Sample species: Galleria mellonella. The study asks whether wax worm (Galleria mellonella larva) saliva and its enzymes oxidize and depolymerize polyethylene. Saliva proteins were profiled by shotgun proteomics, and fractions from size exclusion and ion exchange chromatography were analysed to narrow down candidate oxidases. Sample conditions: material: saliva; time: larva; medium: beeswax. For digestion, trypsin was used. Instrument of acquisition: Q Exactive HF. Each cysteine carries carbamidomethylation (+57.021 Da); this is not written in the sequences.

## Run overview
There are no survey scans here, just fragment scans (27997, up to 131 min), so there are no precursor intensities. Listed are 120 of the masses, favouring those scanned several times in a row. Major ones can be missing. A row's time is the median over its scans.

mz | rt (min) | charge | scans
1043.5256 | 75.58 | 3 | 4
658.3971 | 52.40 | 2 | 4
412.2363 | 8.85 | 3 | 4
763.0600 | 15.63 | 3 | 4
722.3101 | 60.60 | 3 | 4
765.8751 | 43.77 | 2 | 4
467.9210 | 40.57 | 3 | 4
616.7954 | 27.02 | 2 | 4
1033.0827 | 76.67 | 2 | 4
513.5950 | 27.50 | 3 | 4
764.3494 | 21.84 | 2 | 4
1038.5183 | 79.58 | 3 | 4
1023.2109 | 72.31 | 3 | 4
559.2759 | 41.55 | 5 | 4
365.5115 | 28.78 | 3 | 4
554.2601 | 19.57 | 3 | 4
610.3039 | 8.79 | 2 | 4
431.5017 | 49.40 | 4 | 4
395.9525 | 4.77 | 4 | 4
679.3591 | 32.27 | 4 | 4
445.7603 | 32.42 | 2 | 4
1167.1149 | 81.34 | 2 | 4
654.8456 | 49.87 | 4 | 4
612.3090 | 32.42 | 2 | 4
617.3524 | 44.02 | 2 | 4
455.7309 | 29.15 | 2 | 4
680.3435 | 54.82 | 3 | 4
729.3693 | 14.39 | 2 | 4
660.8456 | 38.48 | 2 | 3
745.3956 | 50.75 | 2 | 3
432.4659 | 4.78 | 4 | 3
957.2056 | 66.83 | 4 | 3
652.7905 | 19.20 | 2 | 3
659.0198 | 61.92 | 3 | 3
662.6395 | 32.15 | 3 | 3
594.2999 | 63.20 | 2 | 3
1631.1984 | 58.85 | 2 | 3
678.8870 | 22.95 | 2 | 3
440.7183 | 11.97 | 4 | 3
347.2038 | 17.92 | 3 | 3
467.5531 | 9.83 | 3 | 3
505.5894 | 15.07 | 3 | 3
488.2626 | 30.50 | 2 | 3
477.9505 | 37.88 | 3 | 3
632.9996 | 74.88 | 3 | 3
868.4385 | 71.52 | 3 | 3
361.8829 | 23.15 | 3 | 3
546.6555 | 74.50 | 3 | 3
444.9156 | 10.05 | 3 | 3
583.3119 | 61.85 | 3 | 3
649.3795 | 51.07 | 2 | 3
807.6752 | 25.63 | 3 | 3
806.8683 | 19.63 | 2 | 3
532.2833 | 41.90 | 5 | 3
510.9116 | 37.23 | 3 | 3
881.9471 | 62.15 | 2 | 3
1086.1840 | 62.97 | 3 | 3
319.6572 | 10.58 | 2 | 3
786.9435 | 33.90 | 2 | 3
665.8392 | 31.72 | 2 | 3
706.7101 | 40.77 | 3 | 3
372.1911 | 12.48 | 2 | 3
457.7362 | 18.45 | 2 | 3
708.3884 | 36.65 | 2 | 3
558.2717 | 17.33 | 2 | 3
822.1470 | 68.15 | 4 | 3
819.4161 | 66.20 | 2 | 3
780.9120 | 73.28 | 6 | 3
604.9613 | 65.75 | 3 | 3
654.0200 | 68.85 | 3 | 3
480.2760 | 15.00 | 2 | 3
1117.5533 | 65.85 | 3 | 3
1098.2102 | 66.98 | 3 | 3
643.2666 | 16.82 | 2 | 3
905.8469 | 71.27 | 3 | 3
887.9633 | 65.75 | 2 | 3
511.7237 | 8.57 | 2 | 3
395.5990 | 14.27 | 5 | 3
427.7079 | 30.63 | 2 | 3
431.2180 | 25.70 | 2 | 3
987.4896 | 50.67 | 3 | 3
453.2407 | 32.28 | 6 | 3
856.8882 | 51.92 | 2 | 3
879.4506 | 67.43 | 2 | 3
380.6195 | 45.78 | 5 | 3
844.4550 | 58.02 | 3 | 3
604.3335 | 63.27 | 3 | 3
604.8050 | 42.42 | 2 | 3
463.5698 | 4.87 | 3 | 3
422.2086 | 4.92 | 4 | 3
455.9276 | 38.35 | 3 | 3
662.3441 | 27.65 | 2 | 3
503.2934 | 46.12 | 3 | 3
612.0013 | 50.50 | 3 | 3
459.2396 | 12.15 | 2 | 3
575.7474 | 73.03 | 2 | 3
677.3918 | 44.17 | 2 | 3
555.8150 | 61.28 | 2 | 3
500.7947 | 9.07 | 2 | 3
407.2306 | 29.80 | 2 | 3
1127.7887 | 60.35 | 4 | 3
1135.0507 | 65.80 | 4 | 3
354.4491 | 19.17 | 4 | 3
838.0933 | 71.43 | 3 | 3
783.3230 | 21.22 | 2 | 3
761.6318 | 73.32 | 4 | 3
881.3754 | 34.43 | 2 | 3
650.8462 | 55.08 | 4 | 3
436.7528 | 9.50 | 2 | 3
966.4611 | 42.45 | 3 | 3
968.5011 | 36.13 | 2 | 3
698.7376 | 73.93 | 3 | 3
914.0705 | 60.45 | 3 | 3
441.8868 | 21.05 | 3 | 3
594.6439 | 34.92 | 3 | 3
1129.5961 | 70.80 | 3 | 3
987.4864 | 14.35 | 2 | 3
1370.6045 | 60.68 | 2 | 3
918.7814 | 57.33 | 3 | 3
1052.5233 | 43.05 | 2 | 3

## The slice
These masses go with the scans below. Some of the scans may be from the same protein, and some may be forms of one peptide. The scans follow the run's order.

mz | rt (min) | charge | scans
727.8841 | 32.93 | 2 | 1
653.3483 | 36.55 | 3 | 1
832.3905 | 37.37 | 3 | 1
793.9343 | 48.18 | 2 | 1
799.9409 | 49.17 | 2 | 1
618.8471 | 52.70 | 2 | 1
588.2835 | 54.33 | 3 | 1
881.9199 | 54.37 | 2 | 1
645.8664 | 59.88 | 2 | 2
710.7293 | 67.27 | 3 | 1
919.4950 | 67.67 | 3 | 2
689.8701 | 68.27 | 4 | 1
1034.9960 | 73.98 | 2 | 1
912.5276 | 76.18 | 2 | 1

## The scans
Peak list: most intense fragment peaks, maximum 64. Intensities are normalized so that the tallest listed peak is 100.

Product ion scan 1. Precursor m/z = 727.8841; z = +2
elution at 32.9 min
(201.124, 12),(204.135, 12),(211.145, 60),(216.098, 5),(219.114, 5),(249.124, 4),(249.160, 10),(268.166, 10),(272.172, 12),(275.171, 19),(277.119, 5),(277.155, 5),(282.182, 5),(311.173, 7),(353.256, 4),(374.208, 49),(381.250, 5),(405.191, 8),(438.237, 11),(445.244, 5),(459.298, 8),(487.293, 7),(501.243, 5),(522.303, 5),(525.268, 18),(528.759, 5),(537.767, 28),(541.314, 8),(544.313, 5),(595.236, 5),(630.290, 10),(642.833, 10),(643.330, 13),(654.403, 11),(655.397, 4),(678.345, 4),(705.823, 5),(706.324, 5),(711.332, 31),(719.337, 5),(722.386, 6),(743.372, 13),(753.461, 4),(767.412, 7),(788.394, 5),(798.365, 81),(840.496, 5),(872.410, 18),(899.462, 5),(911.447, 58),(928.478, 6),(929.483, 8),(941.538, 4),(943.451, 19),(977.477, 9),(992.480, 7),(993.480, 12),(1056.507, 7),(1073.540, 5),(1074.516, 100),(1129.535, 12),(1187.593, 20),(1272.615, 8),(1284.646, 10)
Likeliest peptide: VAPLYISGESYAGK (firm, 99%)
Source protein: Carboxypeptidase (LOC113513809, A0ABM3N4T5)
Explained peaks: int IS at 201.124; y2 at 204.135; int PL at 211.145; int LY-CO at 249.160; b3 at 268.166; y3 at 275.171; int LY at 277.155; int APL at 282.182; a4 at 353.256; int PLY at 374.208; b4 at 381.250; y4 at 438.237; int APLY at 445.244; int PLYI at 487.293; y5 at 525.268; y10-H2O 2+ at 528.759; b5 at 544.313; y12 2+ at 642.833; y12 2+ 13C at 643.330; y13 2+ at 678.345; y7 at 711.332; y8 at 798.365; y9 at 911.447; y10-H2O at 1056.507; y10 at 1074.516; y11 at 1187.593; y12 at 1284.646

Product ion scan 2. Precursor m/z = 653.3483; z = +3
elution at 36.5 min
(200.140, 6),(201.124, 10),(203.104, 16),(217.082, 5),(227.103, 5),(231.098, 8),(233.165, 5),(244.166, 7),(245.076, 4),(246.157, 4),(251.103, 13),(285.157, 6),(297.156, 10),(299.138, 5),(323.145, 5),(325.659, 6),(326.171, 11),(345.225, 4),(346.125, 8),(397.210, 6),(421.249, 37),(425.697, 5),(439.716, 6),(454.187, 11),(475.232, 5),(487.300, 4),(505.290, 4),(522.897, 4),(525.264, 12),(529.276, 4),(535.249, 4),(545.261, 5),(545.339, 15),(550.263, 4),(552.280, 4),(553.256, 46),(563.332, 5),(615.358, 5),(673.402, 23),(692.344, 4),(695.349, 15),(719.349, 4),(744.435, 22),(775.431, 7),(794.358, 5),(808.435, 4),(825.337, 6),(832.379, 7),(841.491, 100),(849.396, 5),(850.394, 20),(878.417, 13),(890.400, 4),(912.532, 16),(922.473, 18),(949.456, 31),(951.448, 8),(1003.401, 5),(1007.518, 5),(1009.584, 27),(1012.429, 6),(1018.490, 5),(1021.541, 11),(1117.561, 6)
Likeliest peptide: GAGHMVPLDAPAPAQSLVAR (firm, 99%)
Source protein: Carboxypeptidase (LOC113513809, A0ABM3N4T5)
Explained peaks: int SL at 201.124; y2 at 246.157; int PAQ at 297.156; b4 at 323.145; b7 2+ at 325.659; int PLD at 326.171; y3 at 345.225; int PLDA at 397.210; y8 2+ at 421.249; b9 2+ at 439.716; b5 at 454.187; b10 2+ at 475.232; y10 2+ at 505.290; a6 at 525.264; b6-H2O at 535.249; y5 at 545.339; b12-H2O 2+ at 550.263; int PAPAQS at 552.280; b6 at 553.256; y6 at 673.402; y7 at 744.435; y8 at 841.491; b9 at 878.417; y9 at 912.532; b10 at 949.456; y10 at 1009.584; b12 at 1117.561

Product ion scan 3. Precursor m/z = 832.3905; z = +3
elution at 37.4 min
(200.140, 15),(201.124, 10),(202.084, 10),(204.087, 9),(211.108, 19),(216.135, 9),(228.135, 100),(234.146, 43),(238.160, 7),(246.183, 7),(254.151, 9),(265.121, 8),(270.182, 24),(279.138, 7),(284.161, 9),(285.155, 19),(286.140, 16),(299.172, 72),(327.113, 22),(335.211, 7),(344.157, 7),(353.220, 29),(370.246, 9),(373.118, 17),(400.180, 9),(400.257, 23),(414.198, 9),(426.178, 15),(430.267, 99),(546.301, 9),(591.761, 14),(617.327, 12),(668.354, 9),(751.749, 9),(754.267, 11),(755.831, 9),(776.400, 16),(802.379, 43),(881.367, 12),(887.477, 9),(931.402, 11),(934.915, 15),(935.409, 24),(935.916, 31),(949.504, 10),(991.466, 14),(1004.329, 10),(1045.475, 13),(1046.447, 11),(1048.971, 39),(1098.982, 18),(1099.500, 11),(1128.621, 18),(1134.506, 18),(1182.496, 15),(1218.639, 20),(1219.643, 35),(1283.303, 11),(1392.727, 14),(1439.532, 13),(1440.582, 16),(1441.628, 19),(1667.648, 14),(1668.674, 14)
Likeliest peptide: LNAVDISNNIEEHNEPCDPVSK at M+1 (good, 95%)
Source protein: Carboxypeptidase (LOC113513809, A0ABM3N4T5)
Explained peaks: a2 at 200.140; int IS at 201.124; int SN at 202.084; b2-NH3 at 211.108; y2-H2O at 216.135; b2 at 228.135; y2 at 234.146; int PVS at 284.161; int NAV at 285.155; int AVD at 286.140; b3 at 299.172; y6-H2O 2+ at 344.157; int PCD at 373.118; y4 at 430.267; y10 2+ at 591.761; y7 at 802.379; y8 at 931.402; y16 2+ at 934.915; y16 2+ 13C at 935.409; y16 2+ 13C2 at 935.916; y17 2+ at 991.466; y9 at 1045.475; y18 2+ at 1048.971; y12 at 1440.582

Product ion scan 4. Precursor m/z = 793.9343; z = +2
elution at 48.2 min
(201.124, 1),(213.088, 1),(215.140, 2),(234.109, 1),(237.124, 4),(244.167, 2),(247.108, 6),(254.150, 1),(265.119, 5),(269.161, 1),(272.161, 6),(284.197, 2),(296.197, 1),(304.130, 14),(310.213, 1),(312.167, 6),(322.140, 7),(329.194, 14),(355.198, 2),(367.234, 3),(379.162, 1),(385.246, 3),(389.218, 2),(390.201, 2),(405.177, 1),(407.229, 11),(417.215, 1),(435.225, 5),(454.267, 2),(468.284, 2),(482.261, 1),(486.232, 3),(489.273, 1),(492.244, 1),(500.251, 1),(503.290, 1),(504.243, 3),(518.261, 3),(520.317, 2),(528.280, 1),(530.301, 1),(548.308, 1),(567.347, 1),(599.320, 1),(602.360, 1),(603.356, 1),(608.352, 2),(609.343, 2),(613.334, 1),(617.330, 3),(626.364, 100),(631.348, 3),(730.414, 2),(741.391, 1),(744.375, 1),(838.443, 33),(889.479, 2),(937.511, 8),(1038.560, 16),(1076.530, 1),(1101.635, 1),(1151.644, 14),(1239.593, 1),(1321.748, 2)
Likeliest peptide: YTGILTVPDPSIPGR at M+1 (firm, 99%)
Source protein: Apolipoprotein D-like (LOC113510478, A0A6J1W9L8)
Explained peaks: int TV at 201.124; int PD at 213.088; int LT at 215.140; a2 at 237.124; b2-H2O at 247.108; int TGI-H2O at 254.150; b2 at 265.119; int TGI at 272.161; int GIL at 284.197; b3-H2O at 304.130; y3-NH3 at 312.167; b3 at 322.140; y3 at 329.194; int SIPG at 355.198; int TGIL at 385.246; a4 at 407.229; b4-H2O at 417.215; b4 at 435.225; a5 at 520.317; b5-H2O at 530.301; b5 at 548.308; y6-H2O at 608.352; y6 at 626.364; b6-H2O at 631.348; b7-H2O at 730.414; y7 at 741.391; y8 at 838.443; y9 at 937.511; y10 at 1038.560; y11 at 1151.644; y13 at 1321.748

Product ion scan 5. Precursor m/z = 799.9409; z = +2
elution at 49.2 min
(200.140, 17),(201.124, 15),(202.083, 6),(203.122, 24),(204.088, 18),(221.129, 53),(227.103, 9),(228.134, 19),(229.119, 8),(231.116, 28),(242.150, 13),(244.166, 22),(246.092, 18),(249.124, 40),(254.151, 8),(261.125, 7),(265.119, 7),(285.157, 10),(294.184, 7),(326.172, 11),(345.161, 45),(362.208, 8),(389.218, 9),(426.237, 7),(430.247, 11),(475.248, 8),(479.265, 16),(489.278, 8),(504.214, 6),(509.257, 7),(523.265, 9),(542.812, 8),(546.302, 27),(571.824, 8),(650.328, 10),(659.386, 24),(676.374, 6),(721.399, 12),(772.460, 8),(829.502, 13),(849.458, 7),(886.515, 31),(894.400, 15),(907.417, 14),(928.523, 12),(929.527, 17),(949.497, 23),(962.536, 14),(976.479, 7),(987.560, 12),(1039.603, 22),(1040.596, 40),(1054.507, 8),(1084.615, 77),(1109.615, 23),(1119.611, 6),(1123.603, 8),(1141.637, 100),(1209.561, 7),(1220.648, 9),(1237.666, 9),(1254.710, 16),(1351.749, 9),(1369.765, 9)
Likeliest peptide: VMNLGPTGGIIGSLNR (firm, 99%)
Source protein: Uncharacterized protein LOC113522572 (LOC113522572, A0A6J1X389)
Explained peaks: int NL-CO at 200.140; int SL at 201.124; a2 at 203.122; int NL at 228.134; b2 at 231.116; int MN at 246.092; int NLG at 285.157; b3 at 345.161; int PTGGI at 426.237; y4 at 489.278; y11 2+ at 542.812; y5 at 546.302; y6 at 659.386; y14-NH3 2+ at 676.374; y9 at 886.515; y10 at 987.560; y11 at 1084.615; y12 at 1141.637; y14-NH3 at 1351.749

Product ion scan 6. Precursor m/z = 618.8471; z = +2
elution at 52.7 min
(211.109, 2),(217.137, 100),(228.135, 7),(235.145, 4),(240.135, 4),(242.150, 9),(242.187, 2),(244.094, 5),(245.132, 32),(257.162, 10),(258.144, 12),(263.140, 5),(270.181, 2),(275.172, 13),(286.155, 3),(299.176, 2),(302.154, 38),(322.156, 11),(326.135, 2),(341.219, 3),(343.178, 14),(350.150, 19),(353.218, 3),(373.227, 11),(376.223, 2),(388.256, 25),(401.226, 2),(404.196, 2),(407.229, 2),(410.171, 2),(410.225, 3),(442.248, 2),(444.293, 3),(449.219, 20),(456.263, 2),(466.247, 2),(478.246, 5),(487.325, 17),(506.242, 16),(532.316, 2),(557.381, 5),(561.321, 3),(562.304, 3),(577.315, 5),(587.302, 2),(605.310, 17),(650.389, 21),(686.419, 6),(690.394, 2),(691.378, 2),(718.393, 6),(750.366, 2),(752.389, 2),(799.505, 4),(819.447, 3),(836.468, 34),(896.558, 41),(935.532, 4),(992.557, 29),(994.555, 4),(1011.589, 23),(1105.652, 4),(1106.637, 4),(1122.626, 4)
Likeliest peptide: MLGVWYVIQK (firm, 99%)
Source protein: Apolipoprotein D-like (LOC113510478, A0A6J1W9L8)
Explained peaks: a2 at 217.137; int YV-CO at 235.145; int IQ at 242.150; b2 at 245.132; y2-H2O at 257.162; y2-NH3 at 258.144; int YV at 263.140; int LGV at 270.181; y2 at 275.172; int VW at 286.155; b3 at 302.154; int WY-CO at 322.156; int VIQ at 341.219; int GVW at 343.178; int WY at 350.150; a4 at 373.227; int YVI at 376.223; y3 at 388.256; b4 at 401.226; y6-NH3 2+ at 410.225; int VWY at 449.219; int LGVW at 456.263; y4 at 487.325; int GVWY at 506.242; int WYVI at 562.304; b5 at 587.302; y5 at 650.389; b6 at 750.366; y6-NH3 at 819.447; y6 at 836.468; y7 at 935.532; y8 at 992.557; y9 at 1105.652

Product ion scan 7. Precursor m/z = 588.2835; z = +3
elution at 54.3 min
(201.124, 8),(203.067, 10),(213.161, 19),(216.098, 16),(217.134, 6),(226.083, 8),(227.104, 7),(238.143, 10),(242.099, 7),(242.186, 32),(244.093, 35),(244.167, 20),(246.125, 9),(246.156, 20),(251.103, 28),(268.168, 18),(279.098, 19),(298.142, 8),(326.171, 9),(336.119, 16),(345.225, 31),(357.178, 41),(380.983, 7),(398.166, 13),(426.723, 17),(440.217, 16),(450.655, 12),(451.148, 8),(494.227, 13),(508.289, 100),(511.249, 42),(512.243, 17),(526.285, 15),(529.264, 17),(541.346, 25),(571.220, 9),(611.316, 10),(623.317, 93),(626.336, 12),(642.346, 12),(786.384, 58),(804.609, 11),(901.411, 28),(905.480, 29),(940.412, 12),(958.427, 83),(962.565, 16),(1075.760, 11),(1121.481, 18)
Likeliest peptide: NELTALYGDYDYVAR (firm, 99%)
Source protein: Carboxypeptidase (LOC113513809, A0ABM3N4T5)
Explained peaks: a2 at 216.098; b2-H2O at 226.083; b2 at 244.093; y2 at 246.156; int DY-CO at 251.103; int DY at 279.098; int YGD at 336.119; y3 at 345.225; b3 at 357.178; b4-H2O at 440.217; int GDYD at 451.148; y4 at 508.289; b5-H2O at 511.249; b5-NH3 at 512.243; b5 at 529.264; y5 at 623.317; b6 at 642.346; y6 at 786.384; y7 at 901.411; y8-H2O at 940.412; y8 at 958.427

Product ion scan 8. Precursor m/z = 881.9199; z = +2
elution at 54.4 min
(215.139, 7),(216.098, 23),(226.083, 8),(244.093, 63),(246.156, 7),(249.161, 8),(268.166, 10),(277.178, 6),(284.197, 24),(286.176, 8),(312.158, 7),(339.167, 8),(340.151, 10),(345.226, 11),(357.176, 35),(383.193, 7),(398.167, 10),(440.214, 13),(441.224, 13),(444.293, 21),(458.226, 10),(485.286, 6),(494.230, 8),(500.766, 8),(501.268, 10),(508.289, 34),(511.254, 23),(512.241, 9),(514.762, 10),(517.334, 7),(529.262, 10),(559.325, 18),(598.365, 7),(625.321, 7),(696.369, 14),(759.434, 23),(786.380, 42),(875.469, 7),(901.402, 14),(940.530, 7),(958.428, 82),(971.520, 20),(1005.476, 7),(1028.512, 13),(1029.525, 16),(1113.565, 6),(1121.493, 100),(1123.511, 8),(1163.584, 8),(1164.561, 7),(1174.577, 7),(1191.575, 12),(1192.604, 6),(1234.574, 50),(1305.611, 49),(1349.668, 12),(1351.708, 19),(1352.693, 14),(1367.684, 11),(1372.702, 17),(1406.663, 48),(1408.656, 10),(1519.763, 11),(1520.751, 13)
The same neutral mass as scan 7, at another charge and at about the same time. Recurring here: that scan's b3, b5, y2, y3, y4, y6, y7 and y8.
Likeliest peptide: NELTALYGDYDYVAR (firm, 99%)
Source protein: Carboxypeptidase (LOC113513809, A0ABM3N4T5)
Explained peaks: int LT at 215.139; a2 at 216.098; b2-H2O at 226.083; b2 at 244.093; y2 at 246.156; int LTA-H2O at 268.166; int LTA at 286.176; b3-H2O at 339.167; b3-NH3 at 340.151; y3 at 345.226; b3 at 357.176; b4-H2O at 440.214; b4 at 458.226; a5 at 501.268; y4 at 508.289; b5-H2O at 511.254; b5-NH3 at 512.241; b5 at 529.262; b6-NH3 at 625.321; y6 at 786.380; y7 at 901.402; y8 at 958.428; y9 at 1121.493; y10 at 1234.574; y11 at 1305.611; y12 at 1406.663

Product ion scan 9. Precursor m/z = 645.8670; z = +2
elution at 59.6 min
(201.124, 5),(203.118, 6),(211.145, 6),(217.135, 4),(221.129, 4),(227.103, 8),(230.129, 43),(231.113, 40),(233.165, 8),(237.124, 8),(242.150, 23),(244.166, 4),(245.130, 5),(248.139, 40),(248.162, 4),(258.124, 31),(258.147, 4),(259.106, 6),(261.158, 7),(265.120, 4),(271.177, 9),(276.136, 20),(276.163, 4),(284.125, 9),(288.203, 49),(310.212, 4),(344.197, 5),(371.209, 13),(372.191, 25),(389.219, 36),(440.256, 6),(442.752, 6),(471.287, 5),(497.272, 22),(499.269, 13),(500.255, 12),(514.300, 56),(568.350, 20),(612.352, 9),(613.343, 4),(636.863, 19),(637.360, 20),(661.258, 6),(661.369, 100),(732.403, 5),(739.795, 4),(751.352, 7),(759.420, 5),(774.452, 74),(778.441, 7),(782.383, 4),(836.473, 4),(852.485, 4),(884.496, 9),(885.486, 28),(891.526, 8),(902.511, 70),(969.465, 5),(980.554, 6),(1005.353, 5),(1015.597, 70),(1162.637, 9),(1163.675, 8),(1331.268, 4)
Likeliest peptide: QFLQIFPELR (firm, 99%)
Source protein: Carboxypeptidase (LOC113513809, A0ABM3N4T5)
Explained peaks: int FP-CO at 217.135; int PE at 227.103; int FL-CO at 233.165; int LQ at 242.150; int FP at 245.130; a2 at 248.139; b2-H2O at 258.124; b2-NH3 at 259.106; int FL at 261.158; y2-NH3 at 271.177; b2 at 276.136; y2 at 288.203; b3-H2O at 371.209; b3-NH3 at 372.191; b3 at 389.219; y7-H2O 2+ at 442.752; y4-NH3 at 497.272; b4-H2O at 499.269; b4-NH3 at 500.255; y4 at 514.300; b5-H2O at 612.352; precursor-H2O 2+ at 636.863; precursor-H2O 2+ 13C at 637.360; y5 at 661.369; b6-H2O at 759.420; y6 at 774.452; y7-H2O at 884.496; y7-NH3 at 885.486; y7 at 902.511; y8 at 1015.597

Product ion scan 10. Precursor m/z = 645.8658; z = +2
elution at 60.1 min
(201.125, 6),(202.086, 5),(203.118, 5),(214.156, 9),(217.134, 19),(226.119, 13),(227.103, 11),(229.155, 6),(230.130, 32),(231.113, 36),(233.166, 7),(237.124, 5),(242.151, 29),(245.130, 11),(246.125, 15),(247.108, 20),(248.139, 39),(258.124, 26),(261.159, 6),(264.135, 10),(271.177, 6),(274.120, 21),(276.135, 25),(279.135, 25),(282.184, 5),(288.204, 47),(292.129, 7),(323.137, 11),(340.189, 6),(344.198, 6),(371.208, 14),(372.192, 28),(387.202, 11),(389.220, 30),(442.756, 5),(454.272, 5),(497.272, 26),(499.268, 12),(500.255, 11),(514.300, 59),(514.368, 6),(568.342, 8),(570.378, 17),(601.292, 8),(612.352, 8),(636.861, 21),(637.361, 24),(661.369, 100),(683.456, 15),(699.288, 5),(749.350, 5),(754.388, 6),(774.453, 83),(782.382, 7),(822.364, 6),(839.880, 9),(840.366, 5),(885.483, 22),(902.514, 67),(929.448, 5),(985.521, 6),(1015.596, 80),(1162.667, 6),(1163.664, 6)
The same precursor as scan 9. The peaks in common include scan 9's b2, b3, y2, y4, y5, y6, y7 and y8.
Likeliest peptide: QFLQIFPELR (firm, 99%)
Source protein: Carboxypeptidase (LOC113513809, A0ABM3N4T5)
Explained peaks: int LQ-CO at 214.156; int FP-CO at 217.134; int PE at 227.103; int FL-CO at 233.166; int LQ at 242.151; int FP at 245.130; a2 at 248.139; b2-H2O at 258.124; int FL at 261.159; y2-NH3 at 271.177; b2 at 276.135; y2 at 288.204; int PEL at 340.189; b3-H2O at 371.208; b3-NH3 at 372.192; b3 at 389.220; y7-H2O 2+ at 442.756; y4-NH3 at 497.272; b4-H2O at 499.268; b4-NH3 at 500.255; y4 at 514.300; b5-H2O at 612.352; precursor-H2O 2+ at 636.861; precursor-H2O 2+ 13C at 637.361; y5 at 661.369; y6 at 774.453; y7-NH3 at 885.483; y7 at 902.514; b8-H2O at 985.521; y8 at 1015.596; y9 at 1162.667; y9 13C at 1163.664

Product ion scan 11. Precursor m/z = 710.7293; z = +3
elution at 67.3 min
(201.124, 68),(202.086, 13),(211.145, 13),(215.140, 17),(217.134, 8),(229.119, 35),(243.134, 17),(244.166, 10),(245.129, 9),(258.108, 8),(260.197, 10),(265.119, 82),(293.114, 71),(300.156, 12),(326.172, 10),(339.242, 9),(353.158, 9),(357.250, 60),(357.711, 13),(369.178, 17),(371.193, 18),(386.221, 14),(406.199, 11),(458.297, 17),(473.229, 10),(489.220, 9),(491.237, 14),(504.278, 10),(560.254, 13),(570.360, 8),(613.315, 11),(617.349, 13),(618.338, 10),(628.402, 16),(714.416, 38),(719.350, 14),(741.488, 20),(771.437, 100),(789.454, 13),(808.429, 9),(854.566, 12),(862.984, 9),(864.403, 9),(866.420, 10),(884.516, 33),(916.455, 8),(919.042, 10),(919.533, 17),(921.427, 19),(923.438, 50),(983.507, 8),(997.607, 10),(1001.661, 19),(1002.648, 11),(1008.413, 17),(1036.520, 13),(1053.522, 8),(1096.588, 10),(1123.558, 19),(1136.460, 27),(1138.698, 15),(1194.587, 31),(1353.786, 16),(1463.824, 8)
Likeliest peptide: YELEQISQHFILGLTPLK at M+1 (good, 85%); or YELEQ(+0.98)ISQHFILGLTPLK (speculative, 10%)
The 1 Da shift has two readings: isotope or deamidation.
Source protein: Apolipoprotein D-like (LOC113510478, A0A6J1W9L8)
Explained peaks (top candidate): y2 at 260.197; a2 at 265.119; b2 at 293.114; y3-H2O at 339.242; int SQH at 353.158; y3 at 357.250; int LEQ at 371.193; b3 at 406.199; y4 at 458.297; y6 at 628.402; y7 at 741.488; y14-NH3 2+ at 789.454; y8 at 854.566; y16 2+ at 919.042; y10 at 1138.698; y12 at 1353.786

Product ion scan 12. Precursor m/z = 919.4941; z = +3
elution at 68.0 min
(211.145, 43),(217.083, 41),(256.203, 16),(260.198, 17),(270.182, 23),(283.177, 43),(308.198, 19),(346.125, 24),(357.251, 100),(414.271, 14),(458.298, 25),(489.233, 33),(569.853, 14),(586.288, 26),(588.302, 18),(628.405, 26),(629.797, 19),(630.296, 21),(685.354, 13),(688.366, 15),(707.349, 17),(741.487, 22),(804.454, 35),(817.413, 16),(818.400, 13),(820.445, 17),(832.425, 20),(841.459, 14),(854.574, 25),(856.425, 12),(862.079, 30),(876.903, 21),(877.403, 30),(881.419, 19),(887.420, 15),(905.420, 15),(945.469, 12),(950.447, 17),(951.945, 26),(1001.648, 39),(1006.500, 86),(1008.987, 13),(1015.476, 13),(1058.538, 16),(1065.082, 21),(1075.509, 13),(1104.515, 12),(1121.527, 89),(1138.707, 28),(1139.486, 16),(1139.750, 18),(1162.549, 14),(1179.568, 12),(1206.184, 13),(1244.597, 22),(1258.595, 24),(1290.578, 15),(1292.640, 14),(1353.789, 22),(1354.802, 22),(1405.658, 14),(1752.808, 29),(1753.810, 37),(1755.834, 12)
Likeliest peptide: TDEPGKYELEQISQHFILGLTPLK (firm, 99%)
Source protein: Apolipoprotein D-like (LOC113510478, A0A6J1W9L8)
Explained peaks: b2 at 217.083; y2 at 260.198; int PGK at 283.177; b3 at 346.125; y3 at 357.251; y4 at 458.298; y10 2+ at 569.853; y6 at 628.405; int PGKYEL at 688.366; y7 at 741.487; y21 3+ at 804.454; y8 at 854.574; b16 2+ at 951.945; y9 at 1001.648; b9-H2O at 1015.476; y18 2+ at 1065.082; y10 at 1138.707; y21 2+ at 1206.184; b11 at 1290.578; y12 at 1353.789; y12 13C at 1354.802; b15 at 1755.834

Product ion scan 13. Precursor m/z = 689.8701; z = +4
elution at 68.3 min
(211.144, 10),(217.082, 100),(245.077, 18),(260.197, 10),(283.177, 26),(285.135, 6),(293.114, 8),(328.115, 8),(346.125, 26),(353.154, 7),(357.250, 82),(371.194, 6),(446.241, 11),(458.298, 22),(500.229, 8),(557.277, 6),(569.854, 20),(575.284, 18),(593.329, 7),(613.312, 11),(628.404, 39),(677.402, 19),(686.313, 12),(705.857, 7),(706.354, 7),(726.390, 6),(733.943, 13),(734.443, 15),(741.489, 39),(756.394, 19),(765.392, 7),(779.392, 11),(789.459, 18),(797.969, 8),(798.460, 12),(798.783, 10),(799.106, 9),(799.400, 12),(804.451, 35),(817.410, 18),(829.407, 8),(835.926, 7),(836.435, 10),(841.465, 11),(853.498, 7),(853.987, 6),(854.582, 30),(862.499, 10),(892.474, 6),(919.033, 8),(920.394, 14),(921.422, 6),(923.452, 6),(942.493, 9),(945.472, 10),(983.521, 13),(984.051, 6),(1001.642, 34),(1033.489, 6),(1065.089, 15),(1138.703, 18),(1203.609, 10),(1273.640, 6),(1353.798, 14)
The same neutral mass as scan 12, in a different charge state and at about the same time. Shared peaks include that scan's y7, y8, y9, y10, y10 2+, y12, y18 2+ and y21 3+.
Likeliest peptide: TDEPGKYELEQISQHFILGLTPLK (firm, 99%)
Source protein: Apolipoprotein D-like (LOC113510478, A0A6J1W9L8)
Explained peaks: int PL at 211.144; b2 at 217.082; int DE at 245.077; y2 at 260.197; int PGK at 283.177; int HF at 285.135; int YE at 293.114; b3-H2O at 328.115; b3 at 346.125; y3 at 357.250; int LEQ at 371.194; int PGKY at 446.241; y4 at 458.298; int SQHF at 500.229; y10 2+ at 569.854; int PGKYE at 575.284; y6 at 628.404; y12 2+ at 677.402; y13 2+ at 733.943; y13 2+ 13C at 734.443; y7 at 741.489; y14-NH3 2+ at 789.459; y14 2+ at 797.969; y21 3+ at 804.451; y15-NH3 2+ at 853.987; y8 at 854.582; y15 2+ at 862.499; y16 2+ at 919.033; b8 at 920.394; y9 at 1001.642; b9 at 1033.489; y18 2+ at 1065.089; y10 at 1138.703; y12 at 1353.798

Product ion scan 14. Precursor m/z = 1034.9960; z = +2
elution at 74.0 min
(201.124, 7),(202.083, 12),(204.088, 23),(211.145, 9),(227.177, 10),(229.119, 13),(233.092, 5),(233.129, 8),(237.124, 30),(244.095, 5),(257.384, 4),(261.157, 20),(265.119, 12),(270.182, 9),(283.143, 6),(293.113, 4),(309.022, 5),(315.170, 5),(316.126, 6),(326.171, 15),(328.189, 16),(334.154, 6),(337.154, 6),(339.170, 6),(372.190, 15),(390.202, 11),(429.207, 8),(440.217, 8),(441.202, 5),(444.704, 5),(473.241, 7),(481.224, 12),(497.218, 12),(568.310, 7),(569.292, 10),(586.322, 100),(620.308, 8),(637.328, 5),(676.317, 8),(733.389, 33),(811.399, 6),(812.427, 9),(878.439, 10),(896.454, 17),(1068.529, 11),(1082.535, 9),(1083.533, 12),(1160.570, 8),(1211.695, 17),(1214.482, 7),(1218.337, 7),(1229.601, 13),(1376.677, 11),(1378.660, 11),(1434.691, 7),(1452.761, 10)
Likeliest peptide: TYNSNLFFWYFPVENK (firm, 99%)
Source protein: Carboxypeptidase (LOC113513809, A0ABM3N4T5)
Explained peaks: int VE-CO at 201.124; int NS at 202.083; int VE at 229.119; a2 at 237.124; int EN at 244.095; y2 at 261.157; b2 at 265.119; int SNL at 315.170; int NSN at 316.126; int PVE at 326.171; int FW at 334.154; y3-H2O at 372.190; y3 at 390.202; int PVEN at 440.217; int FPVE at 473.241; int FFW at 481.224; int FWY at 497.218; y5-H2O at 568.310; y5-NH3 at 569.292; y5 at 586.322; y6 at 733.389; y7-H2O at 878.439; y7 at 896.454; y8 at 1082.535; y8 13C at 1083.533; y9 at 1229.601; y10 at 1376.677

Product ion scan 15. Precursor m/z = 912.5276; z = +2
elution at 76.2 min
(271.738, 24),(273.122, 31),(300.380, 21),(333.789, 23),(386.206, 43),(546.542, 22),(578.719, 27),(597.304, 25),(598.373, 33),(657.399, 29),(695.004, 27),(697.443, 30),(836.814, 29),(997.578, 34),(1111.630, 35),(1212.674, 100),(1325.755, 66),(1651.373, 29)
Likeliest peptide: LTGNILTDWLVNPVIR (good, 90%)
Source protein: Uncharacterized protein LOC113522572 (LOC113522572, A0A6J1X389)
Explained peaks: int TGN at 273.122; b4 at 386.206; y5 at 598.373; y6 at 697.443; y9 at 1111.630; y10 at 1212.674; y11 at 1325.755

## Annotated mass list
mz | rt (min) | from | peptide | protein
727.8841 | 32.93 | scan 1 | VAPLYISGESYAGK | Carboxypeptidase (A0ABM3N4T5)
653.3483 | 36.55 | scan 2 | GAGHMVPLDAPAPAQSLVAR | Carboxypeptidase (A0ABM3N4T5)
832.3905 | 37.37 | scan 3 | LNAVDISNNIEEHNEPCDPVSK at M+1 | Carboxypeptidase (A0ABM3N4T5)
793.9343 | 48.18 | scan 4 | YTGILTVPDPSIPGR at M+1 | Apolipoprotein D-like (A0A6J1W9L8)
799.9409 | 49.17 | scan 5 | VMNLGPTGGIIGSLNR | Uncharacterized protein LOC113522572 (A0A6J1X389)
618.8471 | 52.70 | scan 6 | MLGVWYVIQK | Apolipoprotein D-like (A0A6J1W9L8)
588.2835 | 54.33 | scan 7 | NELTALYGDYDYVAR | Carboxypeptidase (A0ABM3N4T5)
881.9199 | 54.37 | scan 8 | NELTALYGDYDYVAR | Carboxypeptidase (A0ABM3N4T5)
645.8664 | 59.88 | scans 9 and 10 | QFLQIFPELR | Carboxypeptidase (A0ABM3N4T5)
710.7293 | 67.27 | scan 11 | YELEQISQHFILGLTPLK at M+1 | Apolipoprotein D-like (A0A6J1W9L8)
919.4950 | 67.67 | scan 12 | TDEPGKYELEQISQHFILGLTPLK | Apolipoprotein D-like (A0A6J1W9L8)
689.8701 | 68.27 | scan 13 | TDEPGKYELEQISQHFILGLTPLK | Apolipoprotein D-like (A0A6J1W9L8)
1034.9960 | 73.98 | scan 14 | TYNSNLFFWYFPVENK | Carboxypeptidase (A0ABM3N4T5)
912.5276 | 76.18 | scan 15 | LTGNILTDWLVNPVIR | Uncharacterized protein LOC113522572 (A0A6J1X389)

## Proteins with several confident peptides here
- Scans 1, 2, 3, 7, 8, 9, 10 and 14: 6 peptides of Carboxypeptidase (LOC113513809, A0ABM3N4T5). These scans cover residues 58-79, 126-141, 228-251, 475-494 and 498-512 of its 524 residues.
- Scans 4, 6, 11, 12 and 13: 4 peptides of Apolipoprotein D-like (LOC113510478, A0A6J1W9L8). These scans cover residues 40-49, 64-87 and 92-106 of its 268 residues.
- Scans 5 and 15: 2 peptides of Uncharacterized protein LOC113522572 (LOC113522572, A0A6J1X389). These scans cover residues 138-153 and 186-201 of its 245 residues.